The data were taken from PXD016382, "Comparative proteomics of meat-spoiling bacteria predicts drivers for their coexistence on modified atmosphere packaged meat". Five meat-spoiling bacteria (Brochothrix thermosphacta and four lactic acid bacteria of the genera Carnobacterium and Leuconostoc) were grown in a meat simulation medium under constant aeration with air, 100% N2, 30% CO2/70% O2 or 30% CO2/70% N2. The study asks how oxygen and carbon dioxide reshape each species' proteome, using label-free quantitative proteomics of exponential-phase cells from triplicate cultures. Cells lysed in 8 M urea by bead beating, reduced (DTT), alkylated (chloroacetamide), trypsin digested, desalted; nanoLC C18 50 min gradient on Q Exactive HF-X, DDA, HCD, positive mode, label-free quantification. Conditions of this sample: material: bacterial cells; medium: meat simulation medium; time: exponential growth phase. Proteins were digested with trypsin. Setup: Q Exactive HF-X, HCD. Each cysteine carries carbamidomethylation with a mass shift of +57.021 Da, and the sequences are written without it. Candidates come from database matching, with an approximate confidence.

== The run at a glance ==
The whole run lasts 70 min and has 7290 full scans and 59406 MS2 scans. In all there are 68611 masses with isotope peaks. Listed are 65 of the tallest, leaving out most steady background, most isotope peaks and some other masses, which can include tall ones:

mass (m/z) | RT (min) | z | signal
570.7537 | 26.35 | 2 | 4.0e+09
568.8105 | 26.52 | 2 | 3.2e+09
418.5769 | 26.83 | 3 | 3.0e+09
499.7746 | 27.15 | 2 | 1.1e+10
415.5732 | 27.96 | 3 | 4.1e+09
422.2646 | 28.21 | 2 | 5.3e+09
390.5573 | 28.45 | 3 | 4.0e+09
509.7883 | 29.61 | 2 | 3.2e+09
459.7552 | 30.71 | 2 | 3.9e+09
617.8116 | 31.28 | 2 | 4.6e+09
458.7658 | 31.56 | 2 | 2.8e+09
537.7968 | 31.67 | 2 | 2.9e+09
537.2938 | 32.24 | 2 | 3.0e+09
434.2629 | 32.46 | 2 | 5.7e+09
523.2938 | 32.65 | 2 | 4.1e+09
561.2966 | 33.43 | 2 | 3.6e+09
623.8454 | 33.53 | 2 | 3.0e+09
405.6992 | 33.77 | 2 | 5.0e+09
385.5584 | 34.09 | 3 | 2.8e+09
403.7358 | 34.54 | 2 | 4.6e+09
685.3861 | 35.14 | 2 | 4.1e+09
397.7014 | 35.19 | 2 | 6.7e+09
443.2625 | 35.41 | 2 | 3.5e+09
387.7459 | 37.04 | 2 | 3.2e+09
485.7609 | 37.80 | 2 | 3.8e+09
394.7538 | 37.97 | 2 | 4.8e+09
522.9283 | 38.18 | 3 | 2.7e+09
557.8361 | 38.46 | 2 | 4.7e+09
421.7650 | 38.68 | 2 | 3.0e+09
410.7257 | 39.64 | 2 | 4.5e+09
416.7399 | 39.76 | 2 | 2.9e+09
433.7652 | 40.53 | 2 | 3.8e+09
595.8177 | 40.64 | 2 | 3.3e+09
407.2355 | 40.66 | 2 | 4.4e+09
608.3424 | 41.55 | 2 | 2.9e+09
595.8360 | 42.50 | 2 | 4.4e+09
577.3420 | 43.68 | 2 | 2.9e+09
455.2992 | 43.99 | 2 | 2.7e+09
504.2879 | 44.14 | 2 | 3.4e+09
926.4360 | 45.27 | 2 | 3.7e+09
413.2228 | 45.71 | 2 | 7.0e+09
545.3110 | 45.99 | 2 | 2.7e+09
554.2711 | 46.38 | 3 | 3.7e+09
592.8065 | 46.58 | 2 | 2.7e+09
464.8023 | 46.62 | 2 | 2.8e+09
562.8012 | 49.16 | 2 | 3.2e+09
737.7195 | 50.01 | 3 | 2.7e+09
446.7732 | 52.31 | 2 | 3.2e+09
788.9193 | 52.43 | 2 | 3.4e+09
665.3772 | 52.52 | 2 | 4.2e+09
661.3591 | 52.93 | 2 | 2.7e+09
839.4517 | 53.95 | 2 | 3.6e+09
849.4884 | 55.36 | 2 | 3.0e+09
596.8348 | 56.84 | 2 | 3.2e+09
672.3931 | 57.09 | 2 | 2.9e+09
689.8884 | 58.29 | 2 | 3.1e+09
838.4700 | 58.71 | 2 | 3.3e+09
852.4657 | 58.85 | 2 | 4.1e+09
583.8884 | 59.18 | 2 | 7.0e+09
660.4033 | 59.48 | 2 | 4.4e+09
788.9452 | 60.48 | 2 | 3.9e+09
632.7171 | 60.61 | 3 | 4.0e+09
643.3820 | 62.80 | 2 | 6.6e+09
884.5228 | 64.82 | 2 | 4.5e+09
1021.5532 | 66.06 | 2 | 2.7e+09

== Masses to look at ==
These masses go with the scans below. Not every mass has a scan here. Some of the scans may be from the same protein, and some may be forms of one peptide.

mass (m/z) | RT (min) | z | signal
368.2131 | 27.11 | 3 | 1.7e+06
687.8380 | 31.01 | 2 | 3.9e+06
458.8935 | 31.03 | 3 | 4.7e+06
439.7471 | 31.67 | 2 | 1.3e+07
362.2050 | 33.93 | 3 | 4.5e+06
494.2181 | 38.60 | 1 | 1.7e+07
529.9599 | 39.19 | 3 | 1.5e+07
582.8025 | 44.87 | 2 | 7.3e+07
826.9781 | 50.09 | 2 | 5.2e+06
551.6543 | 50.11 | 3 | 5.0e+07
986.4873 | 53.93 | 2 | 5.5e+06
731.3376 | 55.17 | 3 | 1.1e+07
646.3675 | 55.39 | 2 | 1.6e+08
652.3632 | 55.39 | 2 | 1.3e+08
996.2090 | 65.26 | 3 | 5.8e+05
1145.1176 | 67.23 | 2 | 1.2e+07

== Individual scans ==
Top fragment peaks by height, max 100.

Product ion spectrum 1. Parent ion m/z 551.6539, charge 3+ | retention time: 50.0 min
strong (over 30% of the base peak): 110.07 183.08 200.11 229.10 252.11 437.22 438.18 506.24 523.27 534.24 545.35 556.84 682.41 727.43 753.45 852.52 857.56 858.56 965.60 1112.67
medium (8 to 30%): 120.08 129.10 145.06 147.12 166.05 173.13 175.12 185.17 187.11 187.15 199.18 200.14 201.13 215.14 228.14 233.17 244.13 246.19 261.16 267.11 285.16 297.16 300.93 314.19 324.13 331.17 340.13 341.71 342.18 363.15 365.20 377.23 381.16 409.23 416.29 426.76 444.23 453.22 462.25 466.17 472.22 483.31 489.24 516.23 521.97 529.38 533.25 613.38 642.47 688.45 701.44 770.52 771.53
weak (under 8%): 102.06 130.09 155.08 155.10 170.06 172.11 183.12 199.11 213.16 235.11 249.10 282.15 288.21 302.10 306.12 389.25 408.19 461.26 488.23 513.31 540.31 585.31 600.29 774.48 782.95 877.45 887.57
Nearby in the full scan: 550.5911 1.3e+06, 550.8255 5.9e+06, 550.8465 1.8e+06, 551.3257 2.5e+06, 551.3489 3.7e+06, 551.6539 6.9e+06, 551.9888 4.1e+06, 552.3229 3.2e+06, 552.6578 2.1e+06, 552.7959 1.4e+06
Interpretation: AQGGNIFIVAHGVTIR - very high
Source protein: phosphoglycerate mutase (2,3-diphosphoglycerate-dependent) (CNY62_04110, A0A1D2LUP8)
Fragment annotation: 110.07 = imm(H) | 120.08 = imm(F) | 172.11 = a2 | 175.12 = y1 | 183.08 = b2-NH3 | 200.11 = b2 | 229.10 = internal GGN | 285.16 = internal GNI | 288.21 = y2 | 341.71 = y6 2+ | 365.20 = internal VAHG | 377.23 = y7 2+ | 389.25 = y3 | 426.76 = y8 2+ | 483.31 = y9 2+ | 523.27 = b6-H2O | 545.35 = y5 | 556.84 = y10 2+ | 613.38 = y11 2+ | 682.41 = y6 | 727.43 = y14 2+ | 753.45 = y7 | 782.95 = y15-NH3 2+ | 852.52 = y8 | 965.60 = y9 | 1112.67 = y10
Likely co-fragmented peptide: SGVSGAIIAVVK/2 at m/z 550.85, with 145.06 = b2 | 147.12 = y1 | 244.13 = b3 | 246.19 = y2 | 331.17 = b4 | 416.29 = y4 | 529.38 = y5 | 642.47 = y6 | 770.52 = y8 | 857.56 = y9

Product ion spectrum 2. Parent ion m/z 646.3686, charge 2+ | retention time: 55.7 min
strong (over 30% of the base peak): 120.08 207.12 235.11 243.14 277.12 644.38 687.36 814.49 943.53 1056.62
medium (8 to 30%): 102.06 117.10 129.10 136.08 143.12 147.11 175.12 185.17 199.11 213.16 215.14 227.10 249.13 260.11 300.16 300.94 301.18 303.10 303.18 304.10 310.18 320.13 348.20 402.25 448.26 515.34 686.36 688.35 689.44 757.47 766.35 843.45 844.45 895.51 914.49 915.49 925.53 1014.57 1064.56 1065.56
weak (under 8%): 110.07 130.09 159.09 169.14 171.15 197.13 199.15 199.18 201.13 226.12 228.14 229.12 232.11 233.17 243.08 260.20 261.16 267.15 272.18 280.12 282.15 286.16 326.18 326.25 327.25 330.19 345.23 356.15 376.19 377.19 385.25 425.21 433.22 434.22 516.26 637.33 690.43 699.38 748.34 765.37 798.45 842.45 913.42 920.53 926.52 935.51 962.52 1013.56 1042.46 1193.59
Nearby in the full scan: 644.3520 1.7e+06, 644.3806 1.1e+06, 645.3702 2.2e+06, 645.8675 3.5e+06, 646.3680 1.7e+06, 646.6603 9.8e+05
Interpretation: unassigned

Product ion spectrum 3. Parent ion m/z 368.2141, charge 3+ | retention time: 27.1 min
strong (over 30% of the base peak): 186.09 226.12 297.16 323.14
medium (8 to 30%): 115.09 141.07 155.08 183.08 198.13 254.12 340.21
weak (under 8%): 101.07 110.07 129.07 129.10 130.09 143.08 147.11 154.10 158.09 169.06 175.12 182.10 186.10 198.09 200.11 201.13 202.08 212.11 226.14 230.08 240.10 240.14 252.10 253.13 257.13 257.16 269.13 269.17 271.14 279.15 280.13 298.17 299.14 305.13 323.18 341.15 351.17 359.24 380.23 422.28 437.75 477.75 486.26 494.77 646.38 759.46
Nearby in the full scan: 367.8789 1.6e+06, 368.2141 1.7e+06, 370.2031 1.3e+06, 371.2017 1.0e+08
Interpretation: INDISHFKK with an M+1 precursor - high
Source protein: phosphoglycerate mutase (2,3-diphosphoglycerate-dependent) (CNY62_04110, A0A1D2LUP8)
Fragment annotation: 110.07 = imm(H) | 129.10 = y1-H2O | 130.09 = y1-NH3 | 147.11 = y1 | 380.23 = y6 2+ | 422.28 = y3 | 437.75 = y7 2+ | 486.26 = y8-NH3 2+ | 494.77 = y8 2+ | 646.38 = y5 | 759.46 = y6

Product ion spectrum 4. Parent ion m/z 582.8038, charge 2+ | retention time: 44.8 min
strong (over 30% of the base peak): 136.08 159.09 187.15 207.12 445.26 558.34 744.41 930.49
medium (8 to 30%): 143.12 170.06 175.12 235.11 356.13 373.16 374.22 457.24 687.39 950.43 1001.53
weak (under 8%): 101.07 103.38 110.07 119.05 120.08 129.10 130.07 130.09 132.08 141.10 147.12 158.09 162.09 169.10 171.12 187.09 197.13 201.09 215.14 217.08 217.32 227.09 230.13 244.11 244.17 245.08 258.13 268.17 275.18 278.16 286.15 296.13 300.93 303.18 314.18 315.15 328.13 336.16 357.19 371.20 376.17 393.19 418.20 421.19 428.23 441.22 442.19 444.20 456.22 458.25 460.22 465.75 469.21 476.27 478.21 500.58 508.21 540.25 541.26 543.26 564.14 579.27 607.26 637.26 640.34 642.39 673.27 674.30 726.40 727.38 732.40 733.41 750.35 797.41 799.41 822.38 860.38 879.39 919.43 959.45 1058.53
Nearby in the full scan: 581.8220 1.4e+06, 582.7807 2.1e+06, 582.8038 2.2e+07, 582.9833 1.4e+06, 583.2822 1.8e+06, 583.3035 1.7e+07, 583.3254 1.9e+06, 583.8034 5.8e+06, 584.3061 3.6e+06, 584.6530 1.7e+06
Interpretation: YAWGEIAAQR - very high
Source protein: phosphoglycerate mutase (2,3-diphosphoglycerate-dependent) (CNY62_04110, A0A1D2LUP8)
Fragment annotation: 101.07 = imm(Q) | 136.08 = imm(Y) | 158.09 = y1-NH3 | 159.09 = imm(W) | 175.12 = y1 | 207.12 = a2 | 230.13 = internal AW-CO | 235.11 = b2 | 244.11 = internal WG | 258.13 = internal AW | 286.15 = y2-NH3 | 303.18 = y2 | 314.18 = internal EIA | 315.15 = internal AWG | 357.19 = y3-NH3 | 371.20 = internal GEIA | 373.16 = internal WGE | 374.22 = y3 | 421.19 = b3 | 428.23 = y4-NH3 | 444.20 = internal AWGE | 445.26 = y4 | 457.24 = y8-NH3 2+ | 465.75 = y8 2+ | 478.21 = b4 | 558.34 = y5 | 579.27 = a5 | 607.26 = b5 | 687.39 = y6 | 726.40 = y7-H2O | 727.38 = y7-NH3 | 744.41 = y7 | 930.49 = y8 | 1001.53 = y9
Likely co-fragmented peptide: TIAELEDDMK/2 at m/z 582.79, with 147.12 = y1 | 215.14 = b2 | 278.16 = y2 | 393.19 = y3 | 508.21 = y4 | 637.26 = y5 | 879.39 = y7 | 950.43 = y8

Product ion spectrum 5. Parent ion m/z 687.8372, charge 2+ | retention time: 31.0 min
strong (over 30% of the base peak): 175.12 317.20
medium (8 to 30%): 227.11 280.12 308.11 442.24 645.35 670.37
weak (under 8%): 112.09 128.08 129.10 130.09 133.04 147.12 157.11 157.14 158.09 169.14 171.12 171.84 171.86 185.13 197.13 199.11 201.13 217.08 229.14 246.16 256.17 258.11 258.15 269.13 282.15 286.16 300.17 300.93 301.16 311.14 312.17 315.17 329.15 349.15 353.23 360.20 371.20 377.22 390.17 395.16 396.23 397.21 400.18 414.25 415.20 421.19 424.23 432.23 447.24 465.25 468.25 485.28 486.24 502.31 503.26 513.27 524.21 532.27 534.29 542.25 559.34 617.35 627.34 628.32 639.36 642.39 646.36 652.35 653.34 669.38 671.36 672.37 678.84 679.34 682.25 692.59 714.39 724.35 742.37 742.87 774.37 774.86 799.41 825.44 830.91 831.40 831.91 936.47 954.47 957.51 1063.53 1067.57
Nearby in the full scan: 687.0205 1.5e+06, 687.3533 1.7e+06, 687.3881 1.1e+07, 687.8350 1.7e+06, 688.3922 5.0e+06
Interpretation: CFIEGEHVQQK - high
Source protein: ROK family transcriptional regulator (CNY62_12070, A0A1D2LVJ1)
Fragment annotation: 129.10 = y1-H2O | 130.09 = y1-NH3 | 133.04 = a1 | 147.12 = y1 | 258.15 = y2-NH3 | 280.12 = a2 | 308.11 = b2 | 421.19 = b3 | 485.28 = y4-NH3 | 502.31 = y4 | 534.29 = y9 2+ | 639.36 = y5 | 825.44 = y7 | 936.47 = y8-H2O | 954.47 = y8 | 1067.57 = y9

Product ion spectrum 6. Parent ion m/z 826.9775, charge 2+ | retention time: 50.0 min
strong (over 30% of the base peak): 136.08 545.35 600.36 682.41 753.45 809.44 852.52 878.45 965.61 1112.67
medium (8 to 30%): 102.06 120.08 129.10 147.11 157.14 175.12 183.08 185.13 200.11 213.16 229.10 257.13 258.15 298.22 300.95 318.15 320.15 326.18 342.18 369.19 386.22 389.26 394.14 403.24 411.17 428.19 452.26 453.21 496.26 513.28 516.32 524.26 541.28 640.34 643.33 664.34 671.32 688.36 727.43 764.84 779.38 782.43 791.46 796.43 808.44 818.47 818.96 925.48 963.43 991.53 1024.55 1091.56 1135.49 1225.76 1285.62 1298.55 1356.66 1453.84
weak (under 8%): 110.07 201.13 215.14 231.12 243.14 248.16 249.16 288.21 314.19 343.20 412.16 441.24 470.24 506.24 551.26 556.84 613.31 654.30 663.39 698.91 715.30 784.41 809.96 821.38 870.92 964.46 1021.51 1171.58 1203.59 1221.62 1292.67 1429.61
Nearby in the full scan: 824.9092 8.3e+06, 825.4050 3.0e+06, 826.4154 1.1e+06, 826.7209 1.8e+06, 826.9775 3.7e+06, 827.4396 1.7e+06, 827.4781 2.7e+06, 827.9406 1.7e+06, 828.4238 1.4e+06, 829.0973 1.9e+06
The same neutral mass as scan 1, at another charge and at about the same time. Recurring here: scan 1's y5, y6, y7, y8, y9, y10, y10 2+ and y14 2+.
Interpretation: AQGGNIFIVAHGVTIR - very high
Source protein: phosphoglycerate mutase (2,3-diphosphoglycerate-dependent) (CNY62_04110, A0A1D2LUP8)
Fragment annotation: 110.07 = imm(H) | 120.08 = imm(F) | 175.12 = y1 | 183.08 = b2-NH3 | 200.11 = b2 | 201.13 = internal VT | 213.16 = internal IV | 215.14 = internal TI | 229.10 = internal GGN | 257.13 = b3 | 258.15 = internal GVT | 288.21 = y2 | 342.18 = internal GGNI | 389.26 = y3 | 411.17 = b5-NH3 | 428.19 = b5 | 513.28 = a6 | 524.26 = b6-NH3 | 541.28 = b6 | 545.35 = y5 | 556.84 = y10 2+ | 671.32 = b7-NH3 | 682.41 = y6 | 688.36 = b7 | 698.91 = y13 2+ | 727.43 = y14 2+ | 753.45 = y7 | 784.41 = b8-NH3 | 791.46 = y15 2+ | 852.52 = y8 | 965.61 = y9 | 1112.67 = y10 | 1225.76 = y11 | 1453.84 = y14

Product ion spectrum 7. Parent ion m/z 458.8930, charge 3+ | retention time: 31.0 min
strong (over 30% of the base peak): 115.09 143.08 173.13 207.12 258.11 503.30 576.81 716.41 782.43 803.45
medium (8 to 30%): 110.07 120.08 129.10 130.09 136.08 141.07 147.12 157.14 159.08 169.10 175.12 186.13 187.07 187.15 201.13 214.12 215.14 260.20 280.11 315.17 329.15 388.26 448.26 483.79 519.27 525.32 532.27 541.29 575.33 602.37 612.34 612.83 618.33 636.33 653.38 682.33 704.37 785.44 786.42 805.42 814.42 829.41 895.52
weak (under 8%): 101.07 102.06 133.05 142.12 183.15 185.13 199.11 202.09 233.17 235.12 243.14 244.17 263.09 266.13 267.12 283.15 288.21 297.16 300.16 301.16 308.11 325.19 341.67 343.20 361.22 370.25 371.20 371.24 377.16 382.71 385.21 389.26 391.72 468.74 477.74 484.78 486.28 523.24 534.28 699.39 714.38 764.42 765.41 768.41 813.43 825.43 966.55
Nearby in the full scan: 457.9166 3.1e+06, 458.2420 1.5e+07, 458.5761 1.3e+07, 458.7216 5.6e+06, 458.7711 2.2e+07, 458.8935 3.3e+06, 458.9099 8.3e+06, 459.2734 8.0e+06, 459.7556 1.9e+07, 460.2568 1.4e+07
Same neutral mass as scan 5, in a different charge state and at about the same time. Shared peaks include that scan's b2, y1, y7 and y9 2+.
Interpretation: CFIEGEHVQQK - high
Source protein: ROK family transcriptional regulator (CNY62_12070, A0A1D2LVJ1)
Fragment annotation: 101.07 = imm(Q) | 102.06 = imm(E) | 110.07 = imm(H) | 120.08 = imm(F) | 129.10 = y1-H2O | 130.09 = y1-NH3 | 133.05 = a1 | 147.12 = y1 | 280.11 = a2 | 308.11 = b2 | 468.74 = y8-H2O 2+ | 477.74 = y8 2+ | 534.28 = y9 2+ | 768.41 = y6 | 825.43 = y7
Likely co-fragmented peptide: ISNVNTLR/2 at m/z 458.77, with 175.12 = y1 | 201.13 = b2 | 288.21 = y2 | 315.17 = b3 | 389.26 = y3 | 503.30 = y4 | 602.37 = y5 | 716.41 = y6 | 803.45 = y7

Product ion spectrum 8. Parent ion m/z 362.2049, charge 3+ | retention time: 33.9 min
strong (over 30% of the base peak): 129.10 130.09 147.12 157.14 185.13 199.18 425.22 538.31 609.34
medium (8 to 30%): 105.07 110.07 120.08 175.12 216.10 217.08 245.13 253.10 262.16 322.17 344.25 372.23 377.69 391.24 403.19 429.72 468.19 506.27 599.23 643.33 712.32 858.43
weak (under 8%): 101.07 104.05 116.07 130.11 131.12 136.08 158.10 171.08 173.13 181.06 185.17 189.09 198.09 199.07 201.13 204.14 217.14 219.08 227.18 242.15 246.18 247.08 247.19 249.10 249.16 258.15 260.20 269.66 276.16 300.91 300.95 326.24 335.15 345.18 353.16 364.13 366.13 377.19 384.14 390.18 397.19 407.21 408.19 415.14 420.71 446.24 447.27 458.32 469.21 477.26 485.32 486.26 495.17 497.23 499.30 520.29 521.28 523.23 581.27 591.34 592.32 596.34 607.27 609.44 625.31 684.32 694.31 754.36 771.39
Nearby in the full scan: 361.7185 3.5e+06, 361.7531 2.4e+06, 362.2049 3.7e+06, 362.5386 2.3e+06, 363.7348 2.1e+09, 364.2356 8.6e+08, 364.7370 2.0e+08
Interpretation: LISQHDMLK - very high
Source protein: ROK family transcriptional regulator (CNY62_12070, A0A1D2LVJ1)
Fragment annotation: 101.07 = imm(Q) | 104.05 = imm(M) | 110.07 = imm(H) | 129.10 = y1-H2O | 130.09 = y1-NH3 | 130.11 = y1-H2O 13C | 147.12 = y1 | 199.18 = a2 | 227.18 = b2 | 245.13 = y4-NH3 2+ | 260.20 = y2 | 322.17 = y5 2+ | 335.15 = internal SQH-H2O | 353.16 = internal SQH | 377.19 = y6-H2O 2+ | 377.69 = y6-NH3 2+ | 384.14 = internal HDM | 391.24 = y3 | 420.71 = y7-H2O 2+ | 429.72 = y7 2+ | 468.19 = internal SQHD | 477.26 = y8-H2O 2+ | 486.26 = y8 2+ | 497.23 = internal HDML | 506.27 = y4 | 643.33 = y5 | 754.36 = y6-NH3 | 771.39 = y6 | 858.43 = y7

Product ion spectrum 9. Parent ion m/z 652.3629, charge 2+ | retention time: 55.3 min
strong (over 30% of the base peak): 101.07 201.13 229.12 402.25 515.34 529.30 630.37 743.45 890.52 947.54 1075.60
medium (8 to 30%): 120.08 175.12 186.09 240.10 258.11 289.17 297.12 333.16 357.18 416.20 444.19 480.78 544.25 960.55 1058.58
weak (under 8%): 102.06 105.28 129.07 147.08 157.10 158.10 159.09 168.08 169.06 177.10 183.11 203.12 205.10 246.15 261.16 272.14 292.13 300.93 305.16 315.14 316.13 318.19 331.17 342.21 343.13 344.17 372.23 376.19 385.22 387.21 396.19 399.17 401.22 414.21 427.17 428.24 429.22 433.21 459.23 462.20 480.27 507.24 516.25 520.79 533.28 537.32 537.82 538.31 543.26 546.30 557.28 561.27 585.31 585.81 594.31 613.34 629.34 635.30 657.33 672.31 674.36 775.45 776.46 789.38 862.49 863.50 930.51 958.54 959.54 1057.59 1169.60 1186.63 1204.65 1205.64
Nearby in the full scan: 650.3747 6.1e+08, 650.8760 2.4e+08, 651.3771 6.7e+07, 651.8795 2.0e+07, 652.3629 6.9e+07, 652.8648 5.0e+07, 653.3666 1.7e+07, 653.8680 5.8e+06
Interpretation: VEQGFLDIINR - very high
Source protein: phosphoglycerate mutase (2,3-diphosphoglycerate-dependent) (CNY62_04110, A0A1D2LUP8)
Fragment annotation: 101.07 = imm(Q) | 102.06 = imm(E) | 120.08 = imm(F) | 158.10 = y1-NH3 | 175.12 = y1 | 177.10 = internal GF-CO | 186.09 = internal QG | 201.13 = a2 | 205.10 = internal GF | 229.12 = b2 | 240.10 = internal EQ-H2O | 258.11 = internal EQ | 261.16 = internal FL | 272.14 = y2-NH3 | 289.17 = y2 | 318.19 = internal GFL | 333.16 = internal QGF | 342.21 = internal LDI | 357.18 = b3 | 372.23 = y6 2+ | 376.19 = internal FLD | 385.22 = y3-NH3 | 396.19 = b4-H2O | 402.25 = y3 | 414.21 = b4 | 433.21 = internal GFLD | 462.20 = internal EQGF | 515.34 = y4 | 529.30 = y9-H2O 2+ | 533.28 = a5 | 538.31 = y9 2+ | 544.25 = b5-NH3 | 561.27 = b5 | 594.31 = y10-NH3 2+ | 613.34 = y5-NH3 | 630.37 = y5 | 657.33 = b6-NH3 | 674.36 = b6 | 743.45 = y6 | 789.38 = b7 | 890.52 = y7 | 930.51 = y8-NH3 | 947.54 = y8 | 1057.59 = y9-H2O | 1058.58 = y9-NH3 | 1075.60 = y9 | 1186.63 = y10-H2O | 1204.65 = y10

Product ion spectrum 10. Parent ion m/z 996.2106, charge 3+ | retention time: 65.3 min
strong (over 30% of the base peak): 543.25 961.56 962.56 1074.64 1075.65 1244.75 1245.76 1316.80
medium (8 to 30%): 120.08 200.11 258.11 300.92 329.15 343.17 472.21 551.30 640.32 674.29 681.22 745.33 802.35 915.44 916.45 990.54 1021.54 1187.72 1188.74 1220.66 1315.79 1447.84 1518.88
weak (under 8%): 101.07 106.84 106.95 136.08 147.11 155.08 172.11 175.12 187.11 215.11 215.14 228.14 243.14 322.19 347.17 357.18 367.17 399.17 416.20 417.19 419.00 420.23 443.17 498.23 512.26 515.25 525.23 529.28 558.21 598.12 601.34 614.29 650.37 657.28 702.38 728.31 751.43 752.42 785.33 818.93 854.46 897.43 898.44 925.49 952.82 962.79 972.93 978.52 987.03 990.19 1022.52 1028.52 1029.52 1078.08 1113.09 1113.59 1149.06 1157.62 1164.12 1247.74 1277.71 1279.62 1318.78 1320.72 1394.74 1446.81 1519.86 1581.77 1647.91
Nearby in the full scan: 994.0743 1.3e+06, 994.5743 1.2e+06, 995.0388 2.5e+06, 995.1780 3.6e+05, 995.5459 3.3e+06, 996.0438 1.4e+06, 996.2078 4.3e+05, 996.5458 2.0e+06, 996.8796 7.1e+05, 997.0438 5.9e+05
Interpretation: QAFSIITALPIHIENDANLATIGYCLK - high
Source protein: ROK family transcriptional regulator (CNY62_12070, A0A1D2LVJ1)
Fragment annotation: 101.07 = a1 | 120.08 = imm(F) | 136.08 = imm(Y) | 147.11 = y1 | 172.11 = a2 | 200.11 = b2 | 347.17 = b3 | 416.20 = b4-H2O | 417.19 = b4-NH3 | 420.23 = y3 | 529.28 = b5-H2O | 640.32 = y5 | 854.46 = y7 | 916.45 = y16 2+ | 925.49 = y8 | 990.19 = precursor-H2O 3+ | 990.54 = precursor-NH3 3+ | 1021.54 = y18 2+ | 1078.08 = y19 2+ | 1113.59 = y20 2+ | 1164.12 = y21 2+ | 1220.66 = y22 2+ | 1320.72 = y24 2+ | 1581.77 = y14
Likely co-fragmented peptide: DVQEAMAGIIPLTVTQFR/2 at m/z 995.04, with 175.12 = y1 | 215.11 = b2 | 322.19 = y2 | 343.17 = b3 | 472.21 = b4 | 543.25 = b5 | 650.37 = y5 | 674.29 = b6 | 745.33 = b7 | 802.35 = b8 | 915.44 = b9 | 961.56 = y8 | 1028.52 = b10 | 1074.64 = y9 | 1187.72 = y10 | 1244.75 = y11 | 1315.79 = y12

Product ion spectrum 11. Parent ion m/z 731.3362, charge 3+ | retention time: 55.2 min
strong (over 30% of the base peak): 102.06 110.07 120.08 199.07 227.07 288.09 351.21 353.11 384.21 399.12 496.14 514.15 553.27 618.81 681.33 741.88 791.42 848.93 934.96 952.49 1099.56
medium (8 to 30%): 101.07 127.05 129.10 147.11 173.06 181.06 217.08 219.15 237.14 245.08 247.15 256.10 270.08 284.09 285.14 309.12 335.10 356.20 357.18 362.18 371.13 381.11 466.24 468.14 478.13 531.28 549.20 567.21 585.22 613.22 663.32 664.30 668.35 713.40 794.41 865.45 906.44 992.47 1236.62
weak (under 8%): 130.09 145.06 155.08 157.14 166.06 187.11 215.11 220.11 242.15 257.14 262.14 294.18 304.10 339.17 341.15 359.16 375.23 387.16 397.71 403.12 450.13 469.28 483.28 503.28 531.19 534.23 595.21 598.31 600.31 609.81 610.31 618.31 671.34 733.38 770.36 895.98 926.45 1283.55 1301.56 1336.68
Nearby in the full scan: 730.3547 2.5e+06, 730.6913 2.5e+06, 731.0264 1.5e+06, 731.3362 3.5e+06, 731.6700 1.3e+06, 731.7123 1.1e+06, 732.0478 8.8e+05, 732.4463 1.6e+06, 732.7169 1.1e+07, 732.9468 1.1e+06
Interpretation: unidentified

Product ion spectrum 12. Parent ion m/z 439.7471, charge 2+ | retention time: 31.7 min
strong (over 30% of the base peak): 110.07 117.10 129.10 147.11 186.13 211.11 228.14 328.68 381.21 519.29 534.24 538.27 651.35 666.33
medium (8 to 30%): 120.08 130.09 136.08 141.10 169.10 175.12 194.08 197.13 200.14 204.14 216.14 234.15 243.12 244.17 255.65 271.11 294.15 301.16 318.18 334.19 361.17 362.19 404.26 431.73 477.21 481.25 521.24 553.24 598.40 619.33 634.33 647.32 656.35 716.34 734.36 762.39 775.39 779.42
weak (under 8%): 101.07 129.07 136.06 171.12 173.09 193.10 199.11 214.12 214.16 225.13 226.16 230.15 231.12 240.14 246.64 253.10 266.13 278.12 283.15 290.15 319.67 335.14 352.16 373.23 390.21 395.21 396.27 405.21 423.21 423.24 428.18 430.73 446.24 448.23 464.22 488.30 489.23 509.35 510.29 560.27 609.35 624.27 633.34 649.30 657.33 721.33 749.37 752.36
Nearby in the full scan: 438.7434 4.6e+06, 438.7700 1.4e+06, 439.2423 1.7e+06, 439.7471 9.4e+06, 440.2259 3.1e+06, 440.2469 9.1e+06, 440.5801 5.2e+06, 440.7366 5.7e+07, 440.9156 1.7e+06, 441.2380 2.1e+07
Interpretation: NILFM[Oxidation]PK - high
Source protein: Putative transporter subunit: ATP-binding component of ABC superfamily (ybbL, A0A0R2J032, Carnobacterium maltaromaticum)
Fragment annotation: 120.08 = imm(F) | 129.10 = y1-H2O | 130.09 = y1-NH3 | 147.11 = y1 | 200.14 = a2 | 211.11 = b2-NH3 | 226.16 = y2-H2O | 228.14 = b2 | 244.17 = y2 | 488.30 = b4 | 521.24 = y4-NH3 | 538.27 = y4 | 634.33 = y5-NH3 | 651.35 = y5
Likely co-fragmented peptide: KVVISAPASGDM[Oxidation]K/3 at m/z 440.25, with 294.15 = y2 | 553.24 = y5 | 598.40 = b6 | 624.27 = y6 | 721.33 = y7

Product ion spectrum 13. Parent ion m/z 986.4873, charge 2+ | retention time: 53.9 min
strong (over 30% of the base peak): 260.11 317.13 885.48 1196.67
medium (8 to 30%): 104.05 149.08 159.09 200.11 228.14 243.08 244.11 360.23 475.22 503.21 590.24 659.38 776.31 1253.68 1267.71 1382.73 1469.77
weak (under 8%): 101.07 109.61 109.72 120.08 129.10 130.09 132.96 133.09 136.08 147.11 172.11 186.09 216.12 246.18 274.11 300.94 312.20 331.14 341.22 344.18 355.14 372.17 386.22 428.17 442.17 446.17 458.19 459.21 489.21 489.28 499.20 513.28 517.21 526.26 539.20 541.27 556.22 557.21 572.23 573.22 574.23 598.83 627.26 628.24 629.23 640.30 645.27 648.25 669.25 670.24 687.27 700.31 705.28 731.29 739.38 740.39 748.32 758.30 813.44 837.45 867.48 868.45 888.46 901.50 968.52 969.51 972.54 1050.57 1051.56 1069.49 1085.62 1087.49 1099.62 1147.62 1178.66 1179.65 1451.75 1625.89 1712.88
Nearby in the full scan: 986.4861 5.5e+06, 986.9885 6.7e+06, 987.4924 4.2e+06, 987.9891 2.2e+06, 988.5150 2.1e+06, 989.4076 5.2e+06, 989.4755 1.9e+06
Interpretation: MQGWSDAPLTPEGLENVK - high
Source protein: phosphoglycerate mutase (2,3-diphosphoglycerate-dependent) (CNY62_04110, A0A1D2LUP8)
Fragment annotation: 101.07 = imm(Q) | 104.05 = imm(M) | 129.10 = y1-H2O | 130.09 = y1-NH3 | 147.11 = y1 | 159.09 = imm(W) | 186.09 = internal QG | 216.12 = internal GW-CO | 243.08 = b2-NH3 | 244.11 = internal GW | 246.18 = y2 | 260.11 = b2 | 274.11 = internal SDA | 312.20 = internal PLT | 317.13 = b3 | 331.14 = internal GWS | 360.23 = y3 | 372.17 = internal QGW | 446.17 = internal GWSD | 459.21 = internal QGWS | 475.22 = a4 | 503.21 = b4 | 526.26 = internal PEGLE | 573.22 = b5-NH3 | 590.24 = b5 | 598.83 = y11 2+ | 640.30 = internal PEGLEN | 659.38 = y6 | 687.27 = b6-H2O | 705.28 = b6 | 748.32 = a7 | 758.30 = b7-H2O | 776.31 = b7 | 867.48 = y8-H2O | 868.45 = y8-NH3 | 885.48 = y8 | 968.52 = y9-H2O | 969.51 = y9-NH3 | 1069.49 = b10-H2O | 1087.49 = b10 | 1099.62 = y10 | 1178.66 = y11-H2O | 1179.65 = y11-NH3 | 1196.67 = y11 | 1267.71 = y12 | 1382.73 = y13 | 1451.75 = y14-H2O | 1469.77 = y14 | 1712.88 = y16

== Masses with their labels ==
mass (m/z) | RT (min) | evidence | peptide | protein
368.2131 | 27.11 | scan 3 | INDISHFKK with an M+1 precursor | phosphoglycerate mutase (2,3-diphosphoglycerate-dependent) (A0A1D2LUP8)
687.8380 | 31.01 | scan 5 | CFIEGEHVQQK | ROK family transcriptional regulator (A0A1D2LVJ1)
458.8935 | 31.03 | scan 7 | CFIEGEHVQQK | ROK family transcriptional regulator (A0A1D2LVJ1)
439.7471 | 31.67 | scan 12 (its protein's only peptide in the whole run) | NILFM[Oxidation]PK | ybbL (rests on one peptide)
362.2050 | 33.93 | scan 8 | LISQHDMLK | ROK family transcriptional regulator (A0A1D2LVJ1)
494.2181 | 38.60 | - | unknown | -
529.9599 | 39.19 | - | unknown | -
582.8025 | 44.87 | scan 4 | YAWGEIAAQR | phosphoglycerate mutase (2,3-diphosphoglycerate-dependent) (A0A1D2LUP8)
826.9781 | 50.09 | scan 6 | AQGGNIFIVAHGVTIR | phosphoglycerate mutase (2,3-diphosphoglycerate-dependent) (A0A1D2LUP8)
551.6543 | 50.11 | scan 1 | AQGGNIFIVAHGVTIR | phosphoglycerate mutase (2,3-diphosphoglycerate-dependent) (A0A1D2LUP8)
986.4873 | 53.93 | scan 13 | MQGWSDAPLTPEGLENVK | phosphoglycerate mutase (2,3-diphosphoglycerate-dependent) (A0A1D2LUP8)
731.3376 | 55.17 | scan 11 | unknown | -
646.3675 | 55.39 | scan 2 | unknown | -
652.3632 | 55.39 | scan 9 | VEQGFLDIINR | phosphoglycerate mutase (2,3-diphosphoglycerate-dependent) (A0A1D2LUP8)
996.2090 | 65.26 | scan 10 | QAFSIITALPIHIENDANLATIGYCLK | ROK family transcriptional regulator (A0A1D2LVJ1)
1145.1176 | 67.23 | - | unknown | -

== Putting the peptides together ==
- Scans 1, 3, 4, 6, 9 and 13: 5 peptides of phosphoglycerate mutase (2,3-diphosphoglycerate-dependent) (CNY62_04110, A0A1D2LUP8). These scans cover residues 23-40, 102-111, 151-161, 164-179 and 215-223 of its 223 residues.
- Scans 5, 7, 8 and 10: 3 peptides of ROK family transcriptional regulator (CNY62_12070, A0A1D2LVJ1). These scans cover residues 54-64, 167-193 and 287-295 of its 328 residues.